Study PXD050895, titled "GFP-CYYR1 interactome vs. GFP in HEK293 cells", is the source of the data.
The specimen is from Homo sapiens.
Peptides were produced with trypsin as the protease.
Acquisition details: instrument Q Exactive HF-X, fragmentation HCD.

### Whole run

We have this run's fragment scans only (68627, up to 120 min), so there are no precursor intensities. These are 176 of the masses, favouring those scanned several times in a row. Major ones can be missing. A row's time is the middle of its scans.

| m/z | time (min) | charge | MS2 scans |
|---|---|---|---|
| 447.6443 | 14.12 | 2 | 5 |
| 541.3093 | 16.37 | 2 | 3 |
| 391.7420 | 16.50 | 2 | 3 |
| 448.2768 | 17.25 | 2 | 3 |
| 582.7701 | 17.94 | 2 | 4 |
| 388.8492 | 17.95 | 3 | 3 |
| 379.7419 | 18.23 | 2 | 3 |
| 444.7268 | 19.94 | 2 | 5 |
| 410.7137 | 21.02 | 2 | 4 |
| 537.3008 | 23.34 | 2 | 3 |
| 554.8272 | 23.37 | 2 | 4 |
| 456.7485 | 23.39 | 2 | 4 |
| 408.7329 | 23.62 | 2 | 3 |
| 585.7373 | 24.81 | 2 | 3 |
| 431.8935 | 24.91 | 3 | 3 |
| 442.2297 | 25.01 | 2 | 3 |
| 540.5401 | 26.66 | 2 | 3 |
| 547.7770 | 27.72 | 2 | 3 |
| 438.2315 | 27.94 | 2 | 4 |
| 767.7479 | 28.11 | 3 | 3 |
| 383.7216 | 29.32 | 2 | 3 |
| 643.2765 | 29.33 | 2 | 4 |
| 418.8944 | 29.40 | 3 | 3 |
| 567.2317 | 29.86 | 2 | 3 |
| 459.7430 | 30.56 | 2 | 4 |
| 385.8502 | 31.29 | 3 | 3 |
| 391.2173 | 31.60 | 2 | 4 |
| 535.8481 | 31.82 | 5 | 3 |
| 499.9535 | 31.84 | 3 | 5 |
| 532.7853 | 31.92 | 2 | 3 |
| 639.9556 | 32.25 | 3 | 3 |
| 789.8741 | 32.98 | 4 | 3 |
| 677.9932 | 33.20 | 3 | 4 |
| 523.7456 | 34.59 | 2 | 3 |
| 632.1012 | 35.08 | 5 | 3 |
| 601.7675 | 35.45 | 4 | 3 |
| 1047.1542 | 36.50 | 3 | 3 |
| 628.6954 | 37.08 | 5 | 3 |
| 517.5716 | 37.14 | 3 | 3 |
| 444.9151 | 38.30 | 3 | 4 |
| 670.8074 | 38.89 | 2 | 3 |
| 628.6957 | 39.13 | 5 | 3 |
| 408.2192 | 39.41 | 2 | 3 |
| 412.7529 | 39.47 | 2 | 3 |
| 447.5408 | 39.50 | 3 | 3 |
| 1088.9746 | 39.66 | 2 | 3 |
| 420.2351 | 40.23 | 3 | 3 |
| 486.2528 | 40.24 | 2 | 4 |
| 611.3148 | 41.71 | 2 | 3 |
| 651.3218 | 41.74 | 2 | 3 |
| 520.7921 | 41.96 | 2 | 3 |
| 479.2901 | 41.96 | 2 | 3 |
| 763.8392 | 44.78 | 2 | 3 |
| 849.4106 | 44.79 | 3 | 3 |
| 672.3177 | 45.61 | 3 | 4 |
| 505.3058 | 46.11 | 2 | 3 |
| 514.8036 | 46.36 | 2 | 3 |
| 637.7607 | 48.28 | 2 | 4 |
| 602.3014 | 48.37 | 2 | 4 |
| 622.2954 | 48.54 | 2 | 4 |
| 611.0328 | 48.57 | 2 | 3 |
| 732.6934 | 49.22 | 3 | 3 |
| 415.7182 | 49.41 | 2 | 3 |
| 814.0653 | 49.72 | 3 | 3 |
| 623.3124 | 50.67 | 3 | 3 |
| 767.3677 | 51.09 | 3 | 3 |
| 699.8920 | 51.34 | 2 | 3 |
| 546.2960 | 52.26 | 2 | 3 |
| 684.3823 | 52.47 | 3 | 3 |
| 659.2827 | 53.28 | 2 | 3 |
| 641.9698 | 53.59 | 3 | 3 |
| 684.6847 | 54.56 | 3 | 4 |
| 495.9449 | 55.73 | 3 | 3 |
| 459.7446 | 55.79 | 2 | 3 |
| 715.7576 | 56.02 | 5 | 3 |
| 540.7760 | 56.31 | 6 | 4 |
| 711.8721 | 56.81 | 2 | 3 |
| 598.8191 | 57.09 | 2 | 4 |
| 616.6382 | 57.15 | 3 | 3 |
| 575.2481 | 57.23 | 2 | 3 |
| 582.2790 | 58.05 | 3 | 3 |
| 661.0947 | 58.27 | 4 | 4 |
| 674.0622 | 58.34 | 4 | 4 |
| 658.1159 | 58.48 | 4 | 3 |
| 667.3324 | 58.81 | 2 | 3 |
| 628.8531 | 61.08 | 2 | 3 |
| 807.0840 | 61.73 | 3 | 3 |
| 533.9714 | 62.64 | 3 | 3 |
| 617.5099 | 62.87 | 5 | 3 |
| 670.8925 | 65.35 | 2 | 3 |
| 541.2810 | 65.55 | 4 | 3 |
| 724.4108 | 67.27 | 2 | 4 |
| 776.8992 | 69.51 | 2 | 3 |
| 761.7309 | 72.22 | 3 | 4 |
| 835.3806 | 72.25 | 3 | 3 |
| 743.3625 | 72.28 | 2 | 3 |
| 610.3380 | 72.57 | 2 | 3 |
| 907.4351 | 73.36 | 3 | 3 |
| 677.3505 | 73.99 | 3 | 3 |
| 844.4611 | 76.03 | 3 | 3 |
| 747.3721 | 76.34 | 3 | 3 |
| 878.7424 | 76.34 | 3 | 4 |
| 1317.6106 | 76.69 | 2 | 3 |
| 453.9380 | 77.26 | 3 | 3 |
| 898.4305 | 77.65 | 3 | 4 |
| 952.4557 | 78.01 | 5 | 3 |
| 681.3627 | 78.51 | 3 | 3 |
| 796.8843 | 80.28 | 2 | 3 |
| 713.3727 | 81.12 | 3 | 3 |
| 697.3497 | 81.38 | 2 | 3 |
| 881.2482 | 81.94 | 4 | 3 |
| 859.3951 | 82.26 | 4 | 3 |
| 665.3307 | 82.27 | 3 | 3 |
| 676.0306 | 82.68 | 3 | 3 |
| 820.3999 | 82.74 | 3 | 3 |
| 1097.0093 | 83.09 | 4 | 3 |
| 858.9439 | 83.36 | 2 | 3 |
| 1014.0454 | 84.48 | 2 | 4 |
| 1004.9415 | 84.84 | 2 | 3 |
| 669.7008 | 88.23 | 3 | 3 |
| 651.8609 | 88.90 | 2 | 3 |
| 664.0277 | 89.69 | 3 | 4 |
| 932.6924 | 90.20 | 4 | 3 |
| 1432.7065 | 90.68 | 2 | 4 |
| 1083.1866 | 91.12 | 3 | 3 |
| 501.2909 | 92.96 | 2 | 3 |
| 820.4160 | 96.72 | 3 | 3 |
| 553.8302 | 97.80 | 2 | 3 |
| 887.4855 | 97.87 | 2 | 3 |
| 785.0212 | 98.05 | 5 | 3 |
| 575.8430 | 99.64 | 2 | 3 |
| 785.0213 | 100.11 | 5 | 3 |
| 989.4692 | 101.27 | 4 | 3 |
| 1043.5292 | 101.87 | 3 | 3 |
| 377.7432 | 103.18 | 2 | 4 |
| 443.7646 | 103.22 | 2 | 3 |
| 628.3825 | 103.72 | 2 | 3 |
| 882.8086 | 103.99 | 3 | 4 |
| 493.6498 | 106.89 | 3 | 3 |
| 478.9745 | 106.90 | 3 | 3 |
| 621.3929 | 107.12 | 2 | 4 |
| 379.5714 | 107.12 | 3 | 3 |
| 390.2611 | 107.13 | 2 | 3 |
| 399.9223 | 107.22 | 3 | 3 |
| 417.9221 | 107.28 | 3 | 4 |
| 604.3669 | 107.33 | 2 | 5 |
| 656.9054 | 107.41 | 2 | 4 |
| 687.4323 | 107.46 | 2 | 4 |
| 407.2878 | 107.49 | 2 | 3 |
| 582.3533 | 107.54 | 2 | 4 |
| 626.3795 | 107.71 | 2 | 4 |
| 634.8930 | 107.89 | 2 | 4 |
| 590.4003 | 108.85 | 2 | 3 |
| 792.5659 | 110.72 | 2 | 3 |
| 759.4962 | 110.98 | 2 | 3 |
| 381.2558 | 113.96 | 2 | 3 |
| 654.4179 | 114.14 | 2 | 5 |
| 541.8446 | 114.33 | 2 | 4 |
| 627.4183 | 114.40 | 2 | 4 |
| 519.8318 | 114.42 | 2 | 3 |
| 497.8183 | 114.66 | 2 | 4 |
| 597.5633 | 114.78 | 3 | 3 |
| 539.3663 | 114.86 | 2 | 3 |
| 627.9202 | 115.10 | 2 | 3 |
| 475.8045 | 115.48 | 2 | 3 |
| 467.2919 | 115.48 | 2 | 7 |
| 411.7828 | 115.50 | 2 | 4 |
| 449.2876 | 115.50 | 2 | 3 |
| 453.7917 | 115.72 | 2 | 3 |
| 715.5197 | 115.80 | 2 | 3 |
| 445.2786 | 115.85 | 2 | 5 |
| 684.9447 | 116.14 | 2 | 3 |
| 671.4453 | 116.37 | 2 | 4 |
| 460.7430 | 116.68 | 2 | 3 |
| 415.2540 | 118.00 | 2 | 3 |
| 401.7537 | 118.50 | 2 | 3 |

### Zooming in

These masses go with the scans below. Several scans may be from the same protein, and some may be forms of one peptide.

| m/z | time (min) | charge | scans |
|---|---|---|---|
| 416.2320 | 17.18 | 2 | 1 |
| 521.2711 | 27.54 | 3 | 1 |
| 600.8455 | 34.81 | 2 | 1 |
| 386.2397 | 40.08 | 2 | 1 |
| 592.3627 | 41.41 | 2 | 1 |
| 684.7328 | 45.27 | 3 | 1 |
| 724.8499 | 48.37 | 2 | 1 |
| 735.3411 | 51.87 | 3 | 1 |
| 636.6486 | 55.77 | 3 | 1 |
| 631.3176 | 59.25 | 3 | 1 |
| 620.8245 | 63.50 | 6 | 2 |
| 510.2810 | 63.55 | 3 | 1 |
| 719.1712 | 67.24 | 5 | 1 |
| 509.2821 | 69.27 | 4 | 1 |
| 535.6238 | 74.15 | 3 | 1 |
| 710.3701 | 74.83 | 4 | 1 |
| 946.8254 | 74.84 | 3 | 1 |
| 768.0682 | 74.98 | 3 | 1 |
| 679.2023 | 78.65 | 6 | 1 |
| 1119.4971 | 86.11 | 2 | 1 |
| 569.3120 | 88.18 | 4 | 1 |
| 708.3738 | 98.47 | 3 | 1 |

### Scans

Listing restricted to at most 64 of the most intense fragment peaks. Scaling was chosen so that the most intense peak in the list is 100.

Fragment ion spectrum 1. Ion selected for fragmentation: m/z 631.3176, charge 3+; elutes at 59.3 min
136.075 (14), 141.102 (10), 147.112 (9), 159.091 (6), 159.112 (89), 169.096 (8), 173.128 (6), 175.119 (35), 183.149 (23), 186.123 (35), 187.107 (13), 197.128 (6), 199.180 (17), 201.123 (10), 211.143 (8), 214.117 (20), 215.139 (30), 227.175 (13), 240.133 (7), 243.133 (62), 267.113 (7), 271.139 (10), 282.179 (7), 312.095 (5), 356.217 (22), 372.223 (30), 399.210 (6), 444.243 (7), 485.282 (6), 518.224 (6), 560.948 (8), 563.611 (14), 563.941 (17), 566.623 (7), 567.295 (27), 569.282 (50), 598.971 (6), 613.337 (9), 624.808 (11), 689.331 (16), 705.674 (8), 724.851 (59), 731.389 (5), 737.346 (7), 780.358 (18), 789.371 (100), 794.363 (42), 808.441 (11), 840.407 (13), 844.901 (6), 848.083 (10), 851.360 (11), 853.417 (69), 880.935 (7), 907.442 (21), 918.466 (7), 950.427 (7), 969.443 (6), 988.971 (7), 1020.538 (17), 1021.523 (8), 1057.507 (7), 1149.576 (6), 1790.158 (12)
Best hit: SVKEAEDNIREMLMAR (confidence 90%)
Peak assignments: {"159.11": "a2", "169.10": "b2-H2O", "175.12": "y1", "187.11": "b2", "444.24": "b4", "567.30": "y9++", "569.28": "y14+++", "624.81": "y10++", "689.33": "y11++", "724.85": "y12++", "780.36": "y13-H2O++", "789.37": "y13++", "844.90": "y14-NH3++", "853.42": "y14++", "969.44": "b9-NH3"}
Further peaks fit a co-eluting peptide: IELLGSYDPQK (2+, m/z 631.83): y1 147.11, b2 243.13, b3 356.22, y3 372.22, y6 737.35, y7 794.36, y8 907.44, y10 1149.58

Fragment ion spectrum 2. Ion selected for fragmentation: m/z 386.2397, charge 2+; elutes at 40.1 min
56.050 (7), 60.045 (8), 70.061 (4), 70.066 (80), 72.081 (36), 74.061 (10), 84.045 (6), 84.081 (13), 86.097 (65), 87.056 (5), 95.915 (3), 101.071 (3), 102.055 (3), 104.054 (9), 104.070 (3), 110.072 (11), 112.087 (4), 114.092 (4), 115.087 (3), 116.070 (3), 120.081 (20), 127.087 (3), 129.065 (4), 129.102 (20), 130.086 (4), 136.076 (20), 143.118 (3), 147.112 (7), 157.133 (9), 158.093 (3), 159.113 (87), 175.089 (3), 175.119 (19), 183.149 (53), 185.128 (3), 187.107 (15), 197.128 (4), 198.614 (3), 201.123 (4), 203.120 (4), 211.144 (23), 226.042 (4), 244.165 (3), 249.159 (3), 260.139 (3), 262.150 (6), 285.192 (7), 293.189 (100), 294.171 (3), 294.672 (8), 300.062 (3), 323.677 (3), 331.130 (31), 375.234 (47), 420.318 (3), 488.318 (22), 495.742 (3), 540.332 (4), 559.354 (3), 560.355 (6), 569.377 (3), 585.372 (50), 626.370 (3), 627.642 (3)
Best hit: SVPILSR (confidence 95%)
Peak assignments: {"60.05": "a1", "70.07": "P immonium", "72.08": "V immonium", "86.10": "L/I immonium", "112.09": "R-NH3 immonium", "158.09": "y1-NH3", "159.11": "a2", "175.12": "y1", "183.15": "internal PI-CO", "187.11": "b2", "197.13": "internal VP", "201.12": "internal LS", "211.14": "internal PI", "262.15": "y2", "293.19": "y5++", "375.23": "y3", "488.32": "y4", "585.37": "y5"}

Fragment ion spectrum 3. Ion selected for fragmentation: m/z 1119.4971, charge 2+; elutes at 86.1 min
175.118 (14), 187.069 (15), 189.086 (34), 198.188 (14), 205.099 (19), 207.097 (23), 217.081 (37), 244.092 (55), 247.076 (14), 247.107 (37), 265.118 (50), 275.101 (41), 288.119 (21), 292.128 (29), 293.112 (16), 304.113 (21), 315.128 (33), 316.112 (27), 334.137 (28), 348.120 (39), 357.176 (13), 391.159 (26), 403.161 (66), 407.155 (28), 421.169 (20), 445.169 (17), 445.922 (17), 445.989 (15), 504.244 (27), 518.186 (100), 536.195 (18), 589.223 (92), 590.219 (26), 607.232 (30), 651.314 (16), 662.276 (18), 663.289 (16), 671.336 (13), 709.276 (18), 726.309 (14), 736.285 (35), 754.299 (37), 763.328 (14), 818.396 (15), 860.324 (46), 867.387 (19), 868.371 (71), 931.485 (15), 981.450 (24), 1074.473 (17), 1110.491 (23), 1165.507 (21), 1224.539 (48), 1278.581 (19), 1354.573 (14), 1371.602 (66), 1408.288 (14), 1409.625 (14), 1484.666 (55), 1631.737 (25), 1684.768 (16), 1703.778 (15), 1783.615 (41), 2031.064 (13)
Best hit: EYQDAFLFNELKGETMDTS (confidence 99%)
Peak assignments: {"187.07": "internal DA", "189.09": "y2-H2O", "207.10": "y2", "217.08": "internal DT", "244.09": "internal QD", "265.12": "a2", "275.10": "b2-H2O", "288.12": "internal GET", "292.13": "internal YQ", "293.11": "b2", "304.11": "y3-H2O", "315.13": "internal QDA", "334.14": "internal DAF", "348.12": "internal TMD", "357.18": "internal NEL", "391.16": "internal FNE", "403.16": "b3-H2O", "407.16": "internal YQD", "421.17": "b3", "504.24": "internal LFNE", "518.19": "b4-H2O", "536.20": "b4", "589.22": "b5-H2O", "607.23": "b5", "726.31": "a6", "736.29": "b6-H2O", "754.30": "b6", "867.39": "b7", "868.37": "y8", "981.45": "y9", "1110.49": "y10", "1224.54": "y11", "1354.57": "y12-NH3", "1371.60": "y12", "1684.77": "b14"}

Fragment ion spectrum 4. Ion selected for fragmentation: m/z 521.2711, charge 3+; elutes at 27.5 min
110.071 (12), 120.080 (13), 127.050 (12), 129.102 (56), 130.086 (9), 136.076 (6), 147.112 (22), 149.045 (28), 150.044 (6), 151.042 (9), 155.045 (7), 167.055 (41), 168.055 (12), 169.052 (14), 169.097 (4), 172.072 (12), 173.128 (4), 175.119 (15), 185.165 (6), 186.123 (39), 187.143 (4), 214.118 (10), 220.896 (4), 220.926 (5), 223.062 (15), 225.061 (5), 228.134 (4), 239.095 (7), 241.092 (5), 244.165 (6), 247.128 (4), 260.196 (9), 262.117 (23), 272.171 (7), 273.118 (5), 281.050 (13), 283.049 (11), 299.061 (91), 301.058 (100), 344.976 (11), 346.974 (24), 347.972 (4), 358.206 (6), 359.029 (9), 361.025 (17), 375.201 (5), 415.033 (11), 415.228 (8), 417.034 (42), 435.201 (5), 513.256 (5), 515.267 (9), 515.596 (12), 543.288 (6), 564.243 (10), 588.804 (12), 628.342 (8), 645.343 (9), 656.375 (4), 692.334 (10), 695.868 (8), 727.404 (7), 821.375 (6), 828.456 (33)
Best hit: GNTLKNIEKECNAK (confidence 99%)
Peak assignments: {"129.10": "y1-H2O", "130.09": "y1-NH3", "147.11": "y1", "155.05": "b2-NH3", "172.07": "b2", "273.12": "b3", "435.20": "y4", "515.27": "precursor-H2O+++", "515.60": "precursor-NH3+++", "564.24": "y5", "588.80": "y10++", "628.34": "b6", "645.34": "y11++", "692.33": "y6", "695.87": "y12++", "821.38": "y7"}
Further peaks fit a co-eluting peptide: NVTAIQGPGGK (2+, m/z 521.29): b2 214.12, y4 358.21, y5 415.23, y6 543.29, y7 656.38, y8 727.40, y9 828.46

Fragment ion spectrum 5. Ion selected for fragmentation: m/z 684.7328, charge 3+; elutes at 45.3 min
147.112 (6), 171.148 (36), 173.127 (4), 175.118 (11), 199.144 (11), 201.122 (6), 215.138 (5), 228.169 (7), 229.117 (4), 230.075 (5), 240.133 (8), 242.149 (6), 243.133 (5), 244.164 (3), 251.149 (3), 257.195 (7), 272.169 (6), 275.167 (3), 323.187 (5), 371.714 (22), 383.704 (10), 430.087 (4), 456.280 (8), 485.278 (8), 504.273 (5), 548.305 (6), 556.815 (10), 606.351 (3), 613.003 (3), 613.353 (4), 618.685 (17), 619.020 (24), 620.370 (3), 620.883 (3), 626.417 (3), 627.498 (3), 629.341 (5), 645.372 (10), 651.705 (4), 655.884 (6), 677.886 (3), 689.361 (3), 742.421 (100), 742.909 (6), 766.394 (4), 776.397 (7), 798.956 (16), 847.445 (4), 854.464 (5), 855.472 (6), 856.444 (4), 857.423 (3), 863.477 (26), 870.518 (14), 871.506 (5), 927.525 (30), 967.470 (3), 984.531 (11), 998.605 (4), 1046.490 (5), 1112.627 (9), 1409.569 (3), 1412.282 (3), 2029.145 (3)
Best hit: VVKELEDLQKKPPPYLR (confidence 99%)
Peak assignments: {"171.15": "a2", "175.12": "y1", "199.14": "b2", "201.12": "internal DL-CO", "215.14": "internal EL-CO", "228.17": "internal VK", "229.12": "internal DL", "242.15": "internal LQ", "243.13": "internal EL", "257.20": "internal KK", "323.19": "y5++", "371.71": "y6++", "456.28": "b4", "618.69": "y15+++", "619.02": "y15+++ isotope", "645.37": "y5", "651.71": "y16+++", "655.88": "b11++", "677.89": "y11++", "742.42": "y6", "798.96": "y13++", "854.46": "y14-H2O++", "863.48": "y14++", "870.52": "y7", "927.53": "y15++", "998.61": "y8"}

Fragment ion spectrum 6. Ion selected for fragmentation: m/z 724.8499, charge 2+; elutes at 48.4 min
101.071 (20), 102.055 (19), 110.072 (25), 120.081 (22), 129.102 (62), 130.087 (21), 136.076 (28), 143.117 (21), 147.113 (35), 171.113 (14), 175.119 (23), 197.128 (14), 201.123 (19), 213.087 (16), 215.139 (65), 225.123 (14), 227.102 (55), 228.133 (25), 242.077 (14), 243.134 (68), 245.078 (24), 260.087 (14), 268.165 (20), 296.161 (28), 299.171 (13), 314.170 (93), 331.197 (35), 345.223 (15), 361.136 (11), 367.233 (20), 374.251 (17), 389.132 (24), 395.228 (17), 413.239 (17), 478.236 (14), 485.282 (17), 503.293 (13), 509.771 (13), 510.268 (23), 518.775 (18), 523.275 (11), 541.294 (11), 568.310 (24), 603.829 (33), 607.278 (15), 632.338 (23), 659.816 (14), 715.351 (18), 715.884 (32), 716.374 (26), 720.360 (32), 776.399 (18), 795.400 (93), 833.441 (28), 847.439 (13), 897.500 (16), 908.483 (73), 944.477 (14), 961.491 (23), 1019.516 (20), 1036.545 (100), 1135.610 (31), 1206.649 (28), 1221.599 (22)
Best hit: GSDEVQILEM(ox)PSK (confidence 99%)
Peak assignments: {"101.07": "Q immonium", "102.06": "E immonium", "129.10": "y1-H2O", "130.09": "y1-NH3", "147.11": "y1", "242.08": "b3-H2O", "260.09": "b3", "314.17": "y3-NH3", "331.20": "y3", "361.14": "a4", "389.13": "b4", "478.24": "y4", "607.28": "y5", "720.36": "y6", "833.44": "y7", "897.50": "y8-CH4SO", "944.48": "y8-NH3", "961.49": "y8"}
Further peaks fit a co-eluting peptide: ELAVQIYEEARK (2+, m/z 724.89): b2 243.13, y3 374.25, b4 413.24, y4 503.29, b5 541.29, y5 632.34, y6 795.40, y7 908.48, y8 1036.55, y9 1135.61, y10 1206.65

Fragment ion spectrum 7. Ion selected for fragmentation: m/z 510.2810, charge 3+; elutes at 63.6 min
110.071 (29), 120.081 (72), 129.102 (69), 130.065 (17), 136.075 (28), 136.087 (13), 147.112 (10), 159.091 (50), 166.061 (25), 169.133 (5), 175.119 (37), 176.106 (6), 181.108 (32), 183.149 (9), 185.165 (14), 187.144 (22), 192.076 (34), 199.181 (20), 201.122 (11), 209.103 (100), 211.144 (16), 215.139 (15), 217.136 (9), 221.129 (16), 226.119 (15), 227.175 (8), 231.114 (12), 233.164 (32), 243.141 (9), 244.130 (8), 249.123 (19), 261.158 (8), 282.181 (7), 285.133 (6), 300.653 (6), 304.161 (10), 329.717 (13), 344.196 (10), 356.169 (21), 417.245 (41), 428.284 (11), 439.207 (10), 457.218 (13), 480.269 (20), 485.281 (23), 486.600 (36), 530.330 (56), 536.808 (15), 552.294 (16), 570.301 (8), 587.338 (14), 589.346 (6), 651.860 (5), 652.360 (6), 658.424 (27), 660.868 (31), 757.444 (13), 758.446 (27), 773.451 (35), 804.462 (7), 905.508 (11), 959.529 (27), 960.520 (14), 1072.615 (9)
Best hit: AHFTIWDKLLER (confidence 99%)
Peak assignments: {"110.07": "H immonium", "120.08": "F immonium", "159.09": "W immonium", "175.12": "y1", "181.11": "a2", "187.14": "internal TI-CO", "199.18": "internal LL-CO", "209.10": "b2", "215.14": "internal TI", "221.13": "internal FT-CO", "227.18": "internal LL", "231.11": "internal FT-H2O", "244.13": "internal DK", "249.12": "internal FT", "285.13": "internal HF", "304.16": "y2", "329.72": "y5++", "356.17": "b3", "417.25": "y3", "439.21": "b4-H2O", "457.22": "b4", "480.27": "y7++", "486.60": "y11+++", "530.33": "y4", "536.81": "y8++", "552.29": "b5-H2O", "570.30": "b5", "587.34": "y9++", "651.86": "y10-H2O++", "652.36": "y10-NH3++", "658.42": "y5", "660.87": "y10++", "773.45": "y6", "959.53": "y7", "1072.62": "y8"}

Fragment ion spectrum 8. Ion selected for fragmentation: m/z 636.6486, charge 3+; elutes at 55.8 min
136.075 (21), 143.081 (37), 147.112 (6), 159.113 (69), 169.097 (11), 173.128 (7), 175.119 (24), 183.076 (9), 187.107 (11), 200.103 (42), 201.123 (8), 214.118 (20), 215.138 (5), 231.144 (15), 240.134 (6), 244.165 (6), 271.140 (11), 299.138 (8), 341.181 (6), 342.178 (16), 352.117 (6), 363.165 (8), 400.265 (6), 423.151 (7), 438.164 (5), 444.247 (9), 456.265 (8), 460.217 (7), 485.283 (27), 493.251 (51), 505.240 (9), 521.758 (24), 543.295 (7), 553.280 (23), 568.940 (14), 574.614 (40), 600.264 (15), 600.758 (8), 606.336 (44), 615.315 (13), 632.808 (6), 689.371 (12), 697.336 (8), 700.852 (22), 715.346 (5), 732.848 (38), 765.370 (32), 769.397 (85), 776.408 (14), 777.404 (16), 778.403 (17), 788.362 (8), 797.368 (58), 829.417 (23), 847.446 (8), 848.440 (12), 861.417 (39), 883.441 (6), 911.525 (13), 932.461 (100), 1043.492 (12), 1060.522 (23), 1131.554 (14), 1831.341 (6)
Against scan 1, this peptide measures about 15.99 Da heavier. Recurring here: that scan's b2, b4 and y1. Shifted by that mass, divided by the ion's charge: scan 1's y10++ to 632.81, y11++ to 697.34, y12++ to 732.85, y13++ to 797.37, y14++ to 861.42.
Best hit: SVKEAEDNIREMLM(ox)AR (confidence 55%) or SVKEAEDNIREM(ox)LMAR (confidence 35%)
Peak assignments under the best match: {"159.11": "a2", "169.10": "b2-H2O", "175.12": "y1", "187.11": "b2", "444.25": "b4", "574.61": "y14+++", "615.32": "precursor-CH4SO+++", "632.81": "y10++", "697.34": "y11++", "700.85": "y12-CH4SO++", "732.85": "y12++", "765.37": "y13-CH4SO++", "788.36": "y13-H2O++", "797.37": "y13++", "829.42": "y14-CH4SO++", "861.42": "y14++"}
Further peaks fit a co-eluting peptide: AAAQYYLGNFR (2+, m/z 637.32): b2 143.08, b3 214.12, b4 342.18, y4 493.25, b5 505.24, y5 606.34, y6 769.40, y7 932.46, y8 1060.52, y9 1131.55

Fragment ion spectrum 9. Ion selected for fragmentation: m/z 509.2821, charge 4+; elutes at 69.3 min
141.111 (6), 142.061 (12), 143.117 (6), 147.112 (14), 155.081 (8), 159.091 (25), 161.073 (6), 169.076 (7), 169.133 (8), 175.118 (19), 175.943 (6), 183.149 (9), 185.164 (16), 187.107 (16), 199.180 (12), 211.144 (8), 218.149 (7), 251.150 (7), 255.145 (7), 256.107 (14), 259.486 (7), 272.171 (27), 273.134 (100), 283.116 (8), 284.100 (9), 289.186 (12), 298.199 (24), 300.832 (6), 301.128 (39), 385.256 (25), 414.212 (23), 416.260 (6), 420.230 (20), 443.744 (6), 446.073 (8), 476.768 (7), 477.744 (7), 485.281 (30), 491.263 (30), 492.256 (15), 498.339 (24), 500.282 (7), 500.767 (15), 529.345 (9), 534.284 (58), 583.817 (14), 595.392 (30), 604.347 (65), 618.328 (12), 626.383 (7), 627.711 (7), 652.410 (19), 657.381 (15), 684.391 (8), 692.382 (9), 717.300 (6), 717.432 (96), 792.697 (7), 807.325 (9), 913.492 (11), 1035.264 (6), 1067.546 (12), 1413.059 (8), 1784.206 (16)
Best hit: LHRIGDFIDVSEGPLIPR (confidence 99%)
Peak assignments: {"175.12": "y1", "251.15": "b2", "255.15": "y2-NH3", "272.17": "y2", "298.20": "y5++", "385.26": "y3", "420.23": "b7++", "476.77": "b8++", "498.34": "y4", "534.28": "b9++", "583.82": "b10++", "595.39": "y5", "618.33": "b11-H2O++", "652.41": "y6", "692.38": "b6"}

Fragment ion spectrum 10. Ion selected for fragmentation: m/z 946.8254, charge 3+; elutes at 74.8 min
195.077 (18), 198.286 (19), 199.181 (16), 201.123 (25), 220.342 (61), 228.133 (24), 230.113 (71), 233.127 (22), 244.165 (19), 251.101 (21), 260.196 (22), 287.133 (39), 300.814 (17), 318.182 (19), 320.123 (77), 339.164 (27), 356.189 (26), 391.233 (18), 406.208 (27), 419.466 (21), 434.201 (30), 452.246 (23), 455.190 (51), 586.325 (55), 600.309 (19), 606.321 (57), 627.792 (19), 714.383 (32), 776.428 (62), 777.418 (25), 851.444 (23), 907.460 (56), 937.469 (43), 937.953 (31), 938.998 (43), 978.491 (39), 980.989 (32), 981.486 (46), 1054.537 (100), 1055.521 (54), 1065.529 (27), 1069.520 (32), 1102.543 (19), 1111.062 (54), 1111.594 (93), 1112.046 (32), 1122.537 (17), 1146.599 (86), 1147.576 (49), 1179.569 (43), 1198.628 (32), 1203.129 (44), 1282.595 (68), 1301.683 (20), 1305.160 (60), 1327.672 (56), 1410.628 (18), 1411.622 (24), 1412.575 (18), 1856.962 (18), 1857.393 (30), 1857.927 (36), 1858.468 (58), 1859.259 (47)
Best hit: TQGFLALFSGDTGEIKSEVREQINAK (confidence 90%)
Peak assignments: {"201.12": "y2-NH3", "230.11": "b2", "287.13": "b3", "318.18": "internal GFL", "356.19": "internal QIN", "406.21": "a4", "434.20": "b4", "600.31": "b6-H2O", "714.38": "b7-NH3", "851.44": "y15++", "937.47": "y17++", "980.99": "y18++", "981.49": "y18++ isotope", "1054.54": "y19++", "1102.54": "y20-NH3++", "1111.06": "y20++", "1146.60": "y21++", "1203.13": "y22++", "1301.68": "y11", "1305.16": "y24++", "1856.96": "y17-NH3"}

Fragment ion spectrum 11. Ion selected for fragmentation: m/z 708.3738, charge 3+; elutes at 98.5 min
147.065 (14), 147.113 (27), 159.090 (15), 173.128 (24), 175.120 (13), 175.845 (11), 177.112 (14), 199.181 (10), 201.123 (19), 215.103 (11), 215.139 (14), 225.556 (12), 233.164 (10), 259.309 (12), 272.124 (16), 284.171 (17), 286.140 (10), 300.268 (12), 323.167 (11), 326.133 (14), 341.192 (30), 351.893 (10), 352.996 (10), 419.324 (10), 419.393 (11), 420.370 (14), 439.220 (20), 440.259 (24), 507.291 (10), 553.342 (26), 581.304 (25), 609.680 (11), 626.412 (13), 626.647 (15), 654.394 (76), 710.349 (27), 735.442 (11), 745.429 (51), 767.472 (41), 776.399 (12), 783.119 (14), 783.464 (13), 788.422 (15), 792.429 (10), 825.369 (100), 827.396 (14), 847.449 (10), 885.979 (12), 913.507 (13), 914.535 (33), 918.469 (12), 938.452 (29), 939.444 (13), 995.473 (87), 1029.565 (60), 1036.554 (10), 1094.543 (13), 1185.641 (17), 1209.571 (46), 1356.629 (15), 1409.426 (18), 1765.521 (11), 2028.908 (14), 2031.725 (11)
Best hit: (pyro)-QRVDVEDLGVDFLTIVGHK (confidence 99%)
Peak assignments: {"147.11": "y1", "215.10": "internal VD", "215.14": "internal LT", "272.12": "internal GVD", "284.17": "y2", "286.14": "internal DLG", "341.19": "y3", "440.26": "y4", "553.34": "y5", "581.30": "b5", "654.39": "y6", "710.35": "b6", "767.47": "y7", "825.37": "b7", "914.54": "y8", "938.45": "b8", "995.47": "b9", "1029.57": "y9", "1094.54": "b10", "1185.64": "y11", "1209.57": "b11", "1356.63": "b12"}

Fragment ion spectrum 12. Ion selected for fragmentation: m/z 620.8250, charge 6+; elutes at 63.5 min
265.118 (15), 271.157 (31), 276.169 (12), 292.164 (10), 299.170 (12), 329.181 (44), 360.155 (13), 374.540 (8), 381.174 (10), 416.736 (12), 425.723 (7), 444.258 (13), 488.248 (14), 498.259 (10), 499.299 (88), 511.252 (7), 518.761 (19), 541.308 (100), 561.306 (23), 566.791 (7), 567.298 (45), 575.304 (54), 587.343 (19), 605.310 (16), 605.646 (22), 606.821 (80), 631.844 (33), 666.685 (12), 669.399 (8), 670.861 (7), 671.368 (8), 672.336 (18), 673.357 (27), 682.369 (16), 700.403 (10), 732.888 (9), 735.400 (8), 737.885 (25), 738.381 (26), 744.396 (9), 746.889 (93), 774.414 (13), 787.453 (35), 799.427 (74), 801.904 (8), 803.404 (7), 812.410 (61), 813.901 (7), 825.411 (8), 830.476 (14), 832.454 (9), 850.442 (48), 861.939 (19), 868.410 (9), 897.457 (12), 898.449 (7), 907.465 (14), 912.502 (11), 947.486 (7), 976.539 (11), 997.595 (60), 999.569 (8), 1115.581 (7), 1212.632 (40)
Best hit: KLEEERHNLITEMVALNPDFKPPADYKPPATR (confidence 99%)
Peak assignments: {"271.16": "y5++", "276.17": "y2", "292.16": "internal YK", "299.17": "internal ALN", "360.16": "internal EMV", "381.17": "internal PPAD", "416.74": "y7++", "444.26": "y4", "488.25": "internal PDFK", "498.26": "b12+++", "518.76": "b8++", "541.31": "y5", "566.79": "b9-NH3++", "567.30": "y15+++", "575.30": "b9++", "605.31": "y16+++", "605.65": "y16+++ isotope", "606.82": "y11++", "631.84": "b10++", "666.69": "y18+++", "669.40": "y6", "670.86": "y12++", "671.37": "y12++ isotope", "672.34": "internal PPADYK", "673.36": "b11-H2O++", "682.37": "b11++", "735.40": "y13-H2O++", "737.89": "b12-H2O++", "738.38": "b12-NH3++", "744.40": "y13++", "746.89": "b12++", "801.90": "y14++", "803.40": "b13-H2O++", "812.41": "b13++", "832.45": "y7", "850.44": "y15++", "861.94": "b14++", "897.46": "b15++", "898.45": "y16-H2O++", "907.47": "y16++", "947.49": "y8", "1115.58": "y10", "1212.63": "y11"}

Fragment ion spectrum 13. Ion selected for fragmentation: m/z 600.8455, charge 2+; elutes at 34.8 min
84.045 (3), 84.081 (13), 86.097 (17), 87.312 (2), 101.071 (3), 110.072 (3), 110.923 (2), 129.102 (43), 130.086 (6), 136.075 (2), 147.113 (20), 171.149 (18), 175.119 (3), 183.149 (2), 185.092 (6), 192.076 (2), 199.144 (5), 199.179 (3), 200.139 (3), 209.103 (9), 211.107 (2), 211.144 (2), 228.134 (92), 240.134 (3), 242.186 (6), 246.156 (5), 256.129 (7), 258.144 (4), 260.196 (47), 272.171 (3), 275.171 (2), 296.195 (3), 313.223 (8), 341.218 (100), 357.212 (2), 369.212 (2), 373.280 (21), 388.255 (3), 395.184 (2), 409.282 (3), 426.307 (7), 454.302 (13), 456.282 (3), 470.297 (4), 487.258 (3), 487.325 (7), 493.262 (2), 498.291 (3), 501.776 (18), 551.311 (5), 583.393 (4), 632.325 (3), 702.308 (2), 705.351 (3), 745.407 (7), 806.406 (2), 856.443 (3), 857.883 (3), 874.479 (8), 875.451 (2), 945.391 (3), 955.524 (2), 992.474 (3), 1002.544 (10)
Against scan 5, the neutral mass is about 851.50 Da lighter. Shared peaks include that scan's b2 and b4. Moved by the same mass, divided by the ion's charge: that scan's y15++ to 501.78 (y8++ here).
Best hit: VVKELEDLQK (confidence 99%)
Peak assignments: {"84.05": "E-H2O immonium", "84.08": "K-NH3 immonium", "86.10": "L/I immonium", "101.07": "Q immonium", "129.10": "y1-H2O", "130.09": "y1-NH3", "147.11": "y1", "171.15": "a2", "199.14": "b2", "258.14": "y2-NH3", "275.17": "y2", "357.21": "internal VKE", "388.26": "y3", "456.28": "b4", "470.30": "internal VKEL", "493.26": "y8-NH3++", "501.78": "y8++", "551.31": "y9++", "632.33": "y5", "745.41": "y6", "856.44": "y7-H2O", "1002.54": "y8"}

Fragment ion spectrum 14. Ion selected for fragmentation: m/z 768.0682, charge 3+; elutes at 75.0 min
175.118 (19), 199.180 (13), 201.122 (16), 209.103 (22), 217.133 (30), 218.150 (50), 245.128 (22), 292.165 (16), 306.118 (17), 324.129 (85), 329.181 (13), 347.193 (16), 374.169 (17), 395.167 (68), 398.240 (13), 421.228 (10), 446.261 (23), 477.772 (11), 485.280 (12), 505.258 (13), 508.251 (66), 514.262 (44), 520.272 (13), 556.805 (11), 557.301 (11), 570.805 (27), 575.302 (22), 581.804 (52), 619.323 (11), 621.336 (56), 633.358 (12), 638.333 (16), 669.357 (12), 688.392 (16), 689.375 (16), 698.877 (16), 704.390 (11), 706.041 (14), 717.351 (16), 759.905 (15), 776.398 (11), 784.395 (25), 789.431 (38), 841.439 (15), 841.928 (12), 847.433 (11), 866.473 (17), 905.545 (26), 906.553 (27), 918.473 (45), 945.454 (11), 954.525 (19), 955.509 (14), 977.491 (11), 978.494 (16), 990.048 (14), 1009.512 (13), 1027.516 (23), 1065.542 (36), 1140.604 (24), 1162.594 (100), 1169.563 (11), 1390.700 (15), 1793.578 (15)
Best hit: DAHALIYKDLPFETLEVEAK (confidence 99%)
Peak assignments: {"201.12": "y2-NH3", "209.10": "internal AH", "217.13": "internal PF-CO", "218.15": "y2", "245.13": "internal PF", "292.17": "internal YK", "306.12": "b3-H2O", "324.13": "b3", "329.18": "y3-H2O", "347.19": "y3", "374.17": "internal PFE", "395.17": "b4", "446.26": "y4", "505.26": "b9-H2O++", "508.25": "b5", "514.26": "b9++", "520.27": "internal IYKD", "557.30": "y5-H2O", "570.81": "b10++", "575.30": "y5", "581.80": "y10++", "619.32": "b11++", "621.34": "b6", "638.33": "y11++", "688.39": "y6", "759.91": "y13++", "784.40": "b7", "789.43": "y7", "841.44": "y14++", "918.47": "y8", "954.53": "y16++", "978.49": "b17++", "990.05": "y17++", "1009.51": "b9-H2O", "1027.52": "b9", "1065.54": "y9", "1140.60": "b10", "1162.59": "y10", "1390.70": "y12"}

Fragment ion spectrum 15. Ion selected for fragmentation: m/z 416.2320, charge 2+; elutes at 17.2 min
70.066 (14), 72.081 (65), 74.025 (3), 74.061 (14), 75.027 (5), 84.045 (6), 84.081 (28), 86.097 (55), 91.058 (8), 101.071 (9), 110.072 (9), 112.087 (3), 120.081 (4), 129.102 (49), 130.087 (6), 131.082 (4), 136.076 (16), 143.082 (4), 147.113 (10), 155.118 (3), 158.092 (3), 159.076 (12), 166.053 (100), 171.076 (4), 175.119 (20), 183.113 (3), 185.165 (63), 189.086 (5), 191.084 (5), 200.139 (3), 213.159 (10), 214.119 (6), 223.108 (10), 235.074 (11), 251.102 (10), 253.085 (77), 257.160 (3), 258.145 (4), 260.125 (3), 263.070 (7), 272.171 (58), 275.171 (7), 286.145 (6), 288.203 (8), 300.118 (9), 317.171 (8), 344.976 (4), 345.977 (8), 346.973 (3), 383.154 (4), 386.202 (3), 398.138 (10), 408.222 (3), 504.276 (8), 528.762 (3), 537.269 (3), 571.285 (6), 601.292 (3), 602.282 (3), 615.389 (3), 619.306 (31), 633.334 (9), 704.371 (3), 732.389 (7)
Best hit: VIDTQQK (confidence 99%)
Peak assignments: {"72.08": "V immonium", "74.06": "T immonium", "84.05": "Q-NH3 immonium", "84.08": "K-NH3 immonium", "86.10": "L/I immonium", "101.07": "Q immonium", "129.10": "y1-H2O", "130.09": "y1-NH3", "147.11": "y1", "185.17": "a2", "213.16": "b2", "257.16": "y2-H2O", "258.15": "y2-NH3", "275.17": "y2", "386.20": "y3-NH3", "504.28": "y4", "601.29": "y5-H2O", "602.28": "y5-NH3", "619.31": "y5", "732.39": "y6"}

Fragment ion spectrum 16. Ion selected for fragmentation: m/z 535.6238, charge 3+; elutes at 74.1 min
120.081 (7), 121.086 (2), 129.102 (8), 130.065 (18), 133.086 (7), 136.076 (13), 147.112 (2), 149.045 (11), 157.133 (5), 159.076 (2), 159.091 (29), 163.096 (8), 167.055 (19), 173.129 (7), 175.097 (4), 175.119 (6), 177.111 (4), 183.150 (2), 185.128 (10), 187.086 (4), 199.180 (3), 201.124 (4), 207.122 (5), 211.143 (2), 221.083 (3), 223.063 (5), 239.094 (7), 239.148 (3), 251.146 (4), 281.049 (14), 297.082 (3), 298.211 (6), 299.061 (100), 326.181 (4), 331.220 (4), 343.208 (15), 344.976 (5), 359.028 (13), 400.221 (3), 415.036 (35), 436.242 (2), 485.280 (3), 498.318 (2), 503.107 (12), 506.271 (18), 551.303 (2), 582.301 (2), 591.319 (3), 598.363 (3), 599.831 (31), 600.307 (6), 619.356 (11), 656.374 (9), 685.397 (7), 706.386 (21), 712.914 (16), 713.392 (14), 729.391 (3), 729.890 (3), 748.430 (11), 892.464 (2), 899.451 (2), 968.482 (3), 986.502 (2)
Best hit: DQRISLWSLYPRA (confidence 99%)
Peak assignments: {"136.08": "Y immonium", "159.09": "W immonium", "326.18": "y3-NH3", "343.21": "y3", "485.28": "internal QRIS", "506.27": "y4", "582.30": "b5-H2O", "600.31": "b5", "619.36": "y5", "685.40": "a6", "706.39": "y6", "713.39": "b6", "892.46": "y7", "986.50": "b8"}

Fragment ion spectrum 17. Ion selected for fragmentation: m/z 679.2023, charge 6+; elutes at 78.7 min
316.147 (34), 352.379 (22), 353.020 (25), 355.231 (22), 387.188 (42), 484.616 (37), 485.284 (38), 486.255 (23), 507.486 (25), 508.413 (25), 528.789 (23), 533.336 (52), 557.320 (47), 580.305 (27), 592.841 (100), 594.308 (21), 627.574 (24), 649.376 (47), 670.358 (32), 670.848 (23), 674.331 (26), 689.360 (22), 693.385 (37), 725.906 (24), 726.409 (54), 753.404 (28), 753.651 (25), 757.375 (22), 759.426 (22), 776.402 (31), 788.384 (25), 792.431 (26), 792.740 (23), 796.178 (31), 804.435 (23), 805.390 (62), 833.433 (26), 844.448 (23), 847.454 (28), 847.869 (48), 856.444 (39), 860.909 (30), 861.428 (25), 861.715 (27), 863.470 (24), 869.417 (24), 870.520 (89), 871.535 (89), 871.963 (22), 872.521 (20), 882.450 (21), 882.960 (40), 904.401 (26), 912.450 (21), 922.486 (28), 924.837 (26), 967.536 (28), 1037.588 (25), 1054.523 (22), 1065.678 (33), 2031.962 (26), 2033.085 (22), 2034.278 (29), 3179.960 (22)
Best hit: ALAVWSLDWQQALQVRGTHELTNPGIAEVTIRPDRK as its M+1 isotope (confidence 60%)
Peak assignments: {"355.23": "b4", "484.62": "y13+++", "557.32": "y9++", "592.84": "y10++", "649.38": "y11++", "726.41": "y13++", "856.44": "b8"}

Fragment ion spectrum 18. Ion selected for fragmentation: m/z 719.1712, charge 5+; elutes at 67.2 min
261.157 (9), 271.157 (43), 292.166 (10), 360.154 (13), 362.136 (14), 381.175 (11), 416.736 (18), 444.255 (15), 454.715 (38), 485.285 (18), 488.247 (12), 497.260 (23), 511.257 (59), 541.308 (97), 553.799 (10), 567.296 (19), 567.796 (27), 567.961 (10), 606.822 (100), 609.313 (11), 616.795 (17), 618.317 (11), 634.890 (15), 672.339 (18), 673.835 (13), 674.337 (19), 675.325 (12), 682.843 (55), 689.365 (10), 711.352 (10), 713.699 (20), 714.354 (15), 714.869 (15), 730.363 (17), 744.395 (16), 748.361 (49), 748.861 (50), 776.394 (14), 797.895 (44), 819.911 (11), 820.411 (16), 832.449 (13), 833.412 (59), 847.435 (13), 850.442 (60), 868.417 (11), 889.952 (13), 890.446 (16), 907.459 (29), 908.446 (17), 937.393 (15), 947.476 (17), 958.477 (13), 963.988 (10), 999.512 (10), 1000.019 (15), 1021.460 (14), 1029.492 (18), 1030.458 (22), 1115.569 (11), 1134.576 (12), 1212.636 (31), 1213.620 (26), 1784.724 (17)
Compared with scan 12, this peptide measures about 128.09 Da lighter. The peaks in common include scan 12's y8, y10, y11, y11++, y13++, y15++, y15+++ and y16++. Shifted by that mass, divided by the ion's charge: scan 12's b8++ to 454.72 (b7++ here), b9++ to 511.26 (b8++ here), b10++ to 567.80 (b9++ here), b11++ to 618.32 (b10++ here), b12++ to 682.84 (b11++ here).
Best hit: LEEERHNLITEMVALNPDFKPPADYKPPATR (confidence 99%)
Peak assignments: {"271.16": "y5++", "292.17": "internal YK", "360.15": "internal PDF", "362.14": "internal TEM", "381.18": "internal PPAD", "416.74": "y7++", "444.26": "y4", "454.72": "b7++", "488.25": "internal PDFK", "511.26": "b8++", "541.31": "y5", "567.30": "y15+++", "567.80": "b9++", "606.82": "y11++", "609.31": "b10-H2O++", "618.32": "b10++", "673.84": "b11-H2O++", "674.34": "b11-NH3++", "682.84": "b11++", "744.40": "y13++", "748.36": "b12++", "748.86": "b12++ isotope", "797.90": "b13++", "833.41": "b14++", "850.44": "y15++", "889.95": "b15++", "890.45": "b15++ isotope", "907.46": "y16++", "947.48": "y8", "963.99": "y17++", "999.51": "y18++", "1000.02": "y18++ isotope", "1115.57": "y10", "1134.58": "b9", "1212.64": "y11"}

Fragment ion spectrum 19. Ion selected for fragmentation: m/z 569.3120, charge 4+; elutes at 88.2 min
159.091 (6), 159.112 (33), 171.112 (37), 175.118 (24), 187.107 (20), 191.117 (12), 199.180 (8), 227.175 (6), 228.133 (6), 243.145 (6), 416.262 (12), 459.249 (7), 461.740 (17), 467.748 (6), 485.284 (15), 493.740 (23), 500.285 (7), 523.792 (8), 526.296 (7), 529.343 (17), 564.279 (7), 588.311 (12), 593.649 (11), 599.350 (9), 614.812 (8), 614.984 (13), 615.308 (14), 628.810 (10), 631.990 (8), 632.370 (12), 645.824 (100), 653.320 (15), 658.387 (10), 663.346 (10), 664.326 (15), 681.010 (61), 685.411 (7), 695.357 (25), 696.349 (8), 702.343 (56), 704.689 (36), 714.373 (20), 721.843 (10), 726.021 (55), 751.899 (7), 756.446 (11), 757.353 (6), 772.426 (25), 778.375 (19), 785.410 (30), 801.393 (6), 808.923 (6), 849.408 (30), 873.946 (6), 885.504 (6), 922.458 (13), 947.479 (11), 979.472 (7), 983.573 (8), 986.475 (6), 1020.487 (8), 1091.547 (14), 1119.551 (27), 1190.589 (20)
Best hit: TRRGDVTFLEDVLNEIQLR (confidence 99%)
Peak assignments: {"175.12": "y1", "416.26": "y3", "523.79": "b9++", "529.34": "y4", "588.31": "b10++", "645.82": "b11++", "658.39": "y5", "695.36": "b12++", "751.90": "b13++", "772.43": "y6", "808.92": "b14++", "885.50": "y7"}
Further peaks fit a co-eluting peptide: VAFDELVREMVHADVELM(ox)R (4+, m/z 569.54): b2 171.11, y4 564.28, y5 663.35, y6 778.38, y7 849.41, y8 986.48, b10 1190.59

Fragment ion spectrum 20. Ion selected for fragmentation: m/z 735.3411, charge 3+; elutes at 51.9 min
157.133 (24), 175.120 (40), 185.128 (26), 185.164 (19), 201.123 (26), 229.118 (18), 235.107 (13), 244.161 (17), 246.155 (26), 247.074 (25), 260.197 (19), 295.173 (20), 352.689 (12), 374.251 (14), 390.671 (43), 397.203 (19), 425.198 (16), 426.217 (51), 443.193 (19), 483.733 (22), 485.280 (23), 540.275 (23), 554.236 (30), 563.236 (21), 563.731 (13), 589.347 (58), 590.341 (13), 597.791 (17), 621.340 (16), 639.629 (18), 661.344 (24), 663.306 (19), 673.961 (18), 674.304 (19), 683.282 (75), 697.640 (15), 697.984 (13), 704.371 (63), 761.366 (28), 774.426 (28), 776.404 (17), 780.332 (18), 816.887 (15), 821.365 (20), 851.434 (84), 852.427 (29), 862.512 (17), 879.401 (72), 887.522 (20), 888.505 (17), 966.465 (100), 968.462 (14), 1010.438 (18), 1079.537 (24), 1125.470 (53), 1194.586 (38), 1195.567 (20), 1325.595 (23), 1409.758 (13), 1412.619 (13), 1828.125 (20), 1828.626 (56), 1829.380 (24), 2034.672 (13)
Best hit: IACHEEPVMDLDFDSQKAR (confidence 99%)
Peak assignments: {"157.13": "a2", "175.12": "y1", "185.13": "b2", "201.12": "internal DL-CO", "229.12": "internal DL", "246.16": "y2", "247.07": "internal MD", "295.17": "y5++", "352.69": "y6++", "374.25": "y3", "390.67": "b7++", "397.20": "a4", "425.20": "b4", "426.22": "y7++", "443.19": "internal PVMD", "483.73": "y8++", "485.28": "y4-NH3", "540.28": "y9++", "554.24": "b5", "563.24": "b10++", "589.35": "y5", "597.79": "y10++", "639.63": "y16+++", "663.31": "y11++", "683.28": "b6", "697.64": "y18+++", "704.37": "y6", "761.37": "y13++", "780.33": "b7", "816.89": "y14-H2O++", "851.43": "y7", "879.40": "b8", "966.47": "y8", "1010.44": "b9", "1079.54": "y9", "1125.47": "b10", "1194.59": "y10", "1325.60": "y11"}

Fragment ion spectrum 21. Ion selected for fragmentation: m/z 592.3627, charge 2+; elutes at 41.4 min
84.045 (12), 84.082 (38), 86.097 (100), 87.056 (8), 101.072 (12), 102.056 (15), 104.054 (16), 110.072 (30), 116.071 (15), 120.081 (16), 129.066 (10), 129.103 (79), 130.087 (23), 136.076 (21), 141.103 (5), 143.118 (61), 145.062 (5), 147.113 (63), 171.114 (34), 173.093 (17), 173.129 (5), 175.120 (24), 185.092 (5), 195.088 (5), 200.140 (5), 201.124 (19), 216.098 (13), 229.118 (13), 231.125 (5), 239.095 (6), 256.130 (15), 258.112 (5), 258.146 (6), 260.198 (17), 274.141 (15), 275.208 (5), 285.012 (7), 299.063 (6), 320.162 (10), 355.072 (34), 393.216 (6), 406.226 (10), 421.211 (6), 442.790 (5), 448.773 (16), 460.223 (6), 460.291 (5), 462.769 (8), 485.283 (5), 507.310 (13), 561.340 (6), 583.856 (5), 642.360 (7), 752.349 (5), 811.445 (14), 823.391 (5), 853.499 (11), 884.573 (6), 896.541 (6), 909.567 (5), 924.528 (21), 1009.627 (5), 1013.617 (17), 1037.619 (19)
Best hit: AVEQIRNILK (confidence 98%)
Peak assignments: {"84.05": "E-H2O immonium", "84.08": "K-NH3 immonium", "86.10": "L/I immonium", "87.06": "N immonium", "101.07": "Q immonium", "102.06": "E immonium", "129.10": "y1-H2O", "130.09": "y1-NH3", "143.12": "a2", "147.11": "y1", "171.11": "b2", "201.12": "internal VE-CO", "229.12": "internal VE", "258.11": "internal EQ", "260.20": "y2", "406.23": "b7++", "442.79": "y7++", "462.77": "b8++", "507.31": "y8++", "583.86": "precursor-NH3++", "811.45": "b7", "884.57": "y7", "896.54": "a8", "924.53": "b8", "1009.63": "a9", "1013.62": "y8", "1037.62": "b9"}

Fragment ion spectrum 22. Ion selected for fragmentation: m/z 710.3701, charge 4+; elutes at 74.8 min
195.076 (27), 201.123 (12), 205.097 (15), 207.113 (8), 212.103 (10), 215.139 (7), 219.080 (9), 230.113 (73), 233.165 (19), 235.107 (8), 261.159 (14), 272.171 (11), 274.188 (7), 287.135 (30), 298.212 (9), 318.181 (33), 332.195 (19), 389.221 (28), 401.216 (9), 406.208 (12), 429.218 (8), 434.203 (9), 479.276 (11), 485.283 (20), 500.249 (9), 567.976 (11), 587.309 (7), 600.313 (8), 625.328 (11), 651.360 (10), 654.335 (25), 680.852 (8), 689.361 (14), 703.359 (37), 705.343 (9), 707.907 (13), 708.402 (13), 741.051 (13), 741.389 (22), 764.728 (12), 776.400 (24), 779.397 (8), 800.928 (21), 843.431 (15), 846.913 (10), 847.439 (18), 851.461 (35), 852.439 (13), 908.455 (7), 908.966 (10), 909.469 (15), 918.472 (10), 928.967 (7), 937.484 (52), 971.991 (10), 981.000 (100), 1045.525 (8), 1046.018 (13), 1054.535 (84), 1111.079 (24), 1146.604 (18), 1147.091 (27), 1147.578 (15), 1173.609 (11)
Same neutral mass as scan 10, at another charge and at about the same time. Shared peaks include that scan's b3, b4, y15++, y17++, y18++, y19++, y20++ and y21++.
Best hit: TQGFLALFSGDTGEIKSEVREQINAK (confidence 99%)
Peak assignments: {"201.12": "y2-NH3", "205.10": "internal GF", "207.11": "internal FS-CO", "212.10": "b2-H2O", "230.11": "b2", "233.17": "internal FL-CO", "235.11": "internal FS", "261.16": "internal FL", "287.14": "b3", "298.21": "internal LAL", "318.18": "internal GFL", "332.20": "y3", "389.22": "internal GFLA", "406.21": "a4", "434.20": "b4", "479.28": "y8++", "567.98": "y15+++", "587.31": "y10++", "600.31": "b6-H2O", "625.33": "y17+++", "651.36": "y11++", "654.34": "y18+++", "703.36": "y19+++", "707.91": "y12++", "741.05": "y20+++", "741.39": "y20+++ isotope", "764.73": "y21+++", "800.93": "y14++", "851.46": "y15++", "908.97": "y16++", "909.47": "y16++ isotope", "928.97": "y17-NH3++", "937.48": "y17++", "971.99": "y18-H2O++", "981.00": "y18++", "1045.53": "y19-H2O++", "1046.02": "y19-NH3++", "1054.54": "y19++", "1111.08": "y20++", "1146.60": "y21++", "1173.61": "y10"}

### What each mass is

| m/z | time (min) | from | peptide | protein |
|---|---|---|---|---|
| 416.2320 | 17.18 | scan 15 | VIDTQQK | PFDN1 |
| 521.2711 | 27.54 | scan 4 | GNTLKNIEKECNAK | SF1 |
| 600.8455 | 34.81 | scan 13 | VVKELEDLQK | UBE2L6 |
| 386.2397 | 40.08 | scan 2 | SVPILSR | ASCC3 |
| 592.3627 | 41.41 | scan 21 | AVEQIRNILK | SF1 |
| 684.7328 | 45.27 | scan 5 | VVKELEDLQKKPPPYLR | UBE2L6 |
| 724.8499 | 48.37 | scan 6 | GSDEVQILEM(ox)PSK | GNB1L |
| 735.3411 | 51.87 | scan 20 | IACHEEPVMDLDFDSQKAR | GNB1L |
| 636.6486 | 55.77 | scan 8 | SVKEAEDNIREMLM(ox)AR (site uncertain) | PFDN1 |
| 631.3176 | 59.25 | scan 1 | SVKEAEDNIREMLMAR | PFDN1 |
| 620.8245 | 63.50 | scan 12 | KLEEERHNLITEMVALNPDFKPPADYKPPATR | SF1 |
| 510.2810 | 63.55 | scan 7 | AHFTIWDKLLER | MRPL39 |
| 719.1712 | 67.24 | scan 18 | LEEERHNLITEMVALNPDFKPPADYKPPATR | SF1 |
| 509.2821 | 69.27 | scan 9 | LHRIGDFIDVSEGPLIPR | MRPL39 |
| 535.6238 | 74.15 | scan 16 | DQRISLWSLYPRA | GNB1L |
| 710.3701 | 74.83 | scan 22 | TQGFLALFSGDTGEIKSEVREQINAK | RUVBL2 |
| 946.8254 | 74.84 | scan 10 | TQGFLALFSGDTGEIKSEVREQINAK | RUVBL2 |
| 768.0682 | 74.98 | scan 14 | DAHALIYKDLPFETLEVEAK | MRPL39 |
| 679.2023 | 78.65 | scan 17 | ALAVWSLDWQQALQVRGTHELTNPGIAEVTIRPDRK as its M+1 isotope (uncertain) | GNB1L, if the peptide is right |
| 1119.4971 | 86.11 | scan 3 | EYQDAFLFNELKGETMDTS | RUVBL2 |
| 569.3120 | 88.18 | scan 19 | TRRGDVTFLEDVLNEIQLR | RARS2 |
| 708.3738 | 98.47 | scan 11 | (pyro)-QRVDVEDLGVDFLTIVGHK | SCLY |

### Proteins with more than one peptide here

- Scans 1, 8 and 15: 2 peptides of Prefoldin subunit 1 (PFDN1, O60925). These scans cover residues 20-26 and 104-119 of its 122 residues.
- Scans 3, 10 and 22: 2 peptides of RuvB-like 2 (RUVBL2, Q9Y230). These scans cover residues 254-279 and 445-463 of its 463 residues.
- Scans 4, 12, 18 and 21: 4 peptides of Splicing factor 1 (SF1, Q15637). These scans cover residues 104-135, 161-174 and 218-227 of its 639 residues.
- Scans 5 and 13: 2 peptides of Ubiquitin/ISG15-conjugating enzyme E2 L6 (UBE2L6, O14933). These scans cover residues 7-23 of its 153 residues.
- Scans 6, 16 and 20: 3 peptides of Guanine nucleotide-binding protein subunit beta-like protein 1 (GNB1L, Q9BYB4). These scans cover residues 136-148, 204-222 and 315-327 of its 327 residues. Scan 17 may belong here too.
- Scans 7, 9 and 14: 3 peptides of Large ribosomal subunit protein mL39 (MRPL39, Q9NYK5). These scans cover residues 205-224, 254-271 and 308-319 of its 338 residues.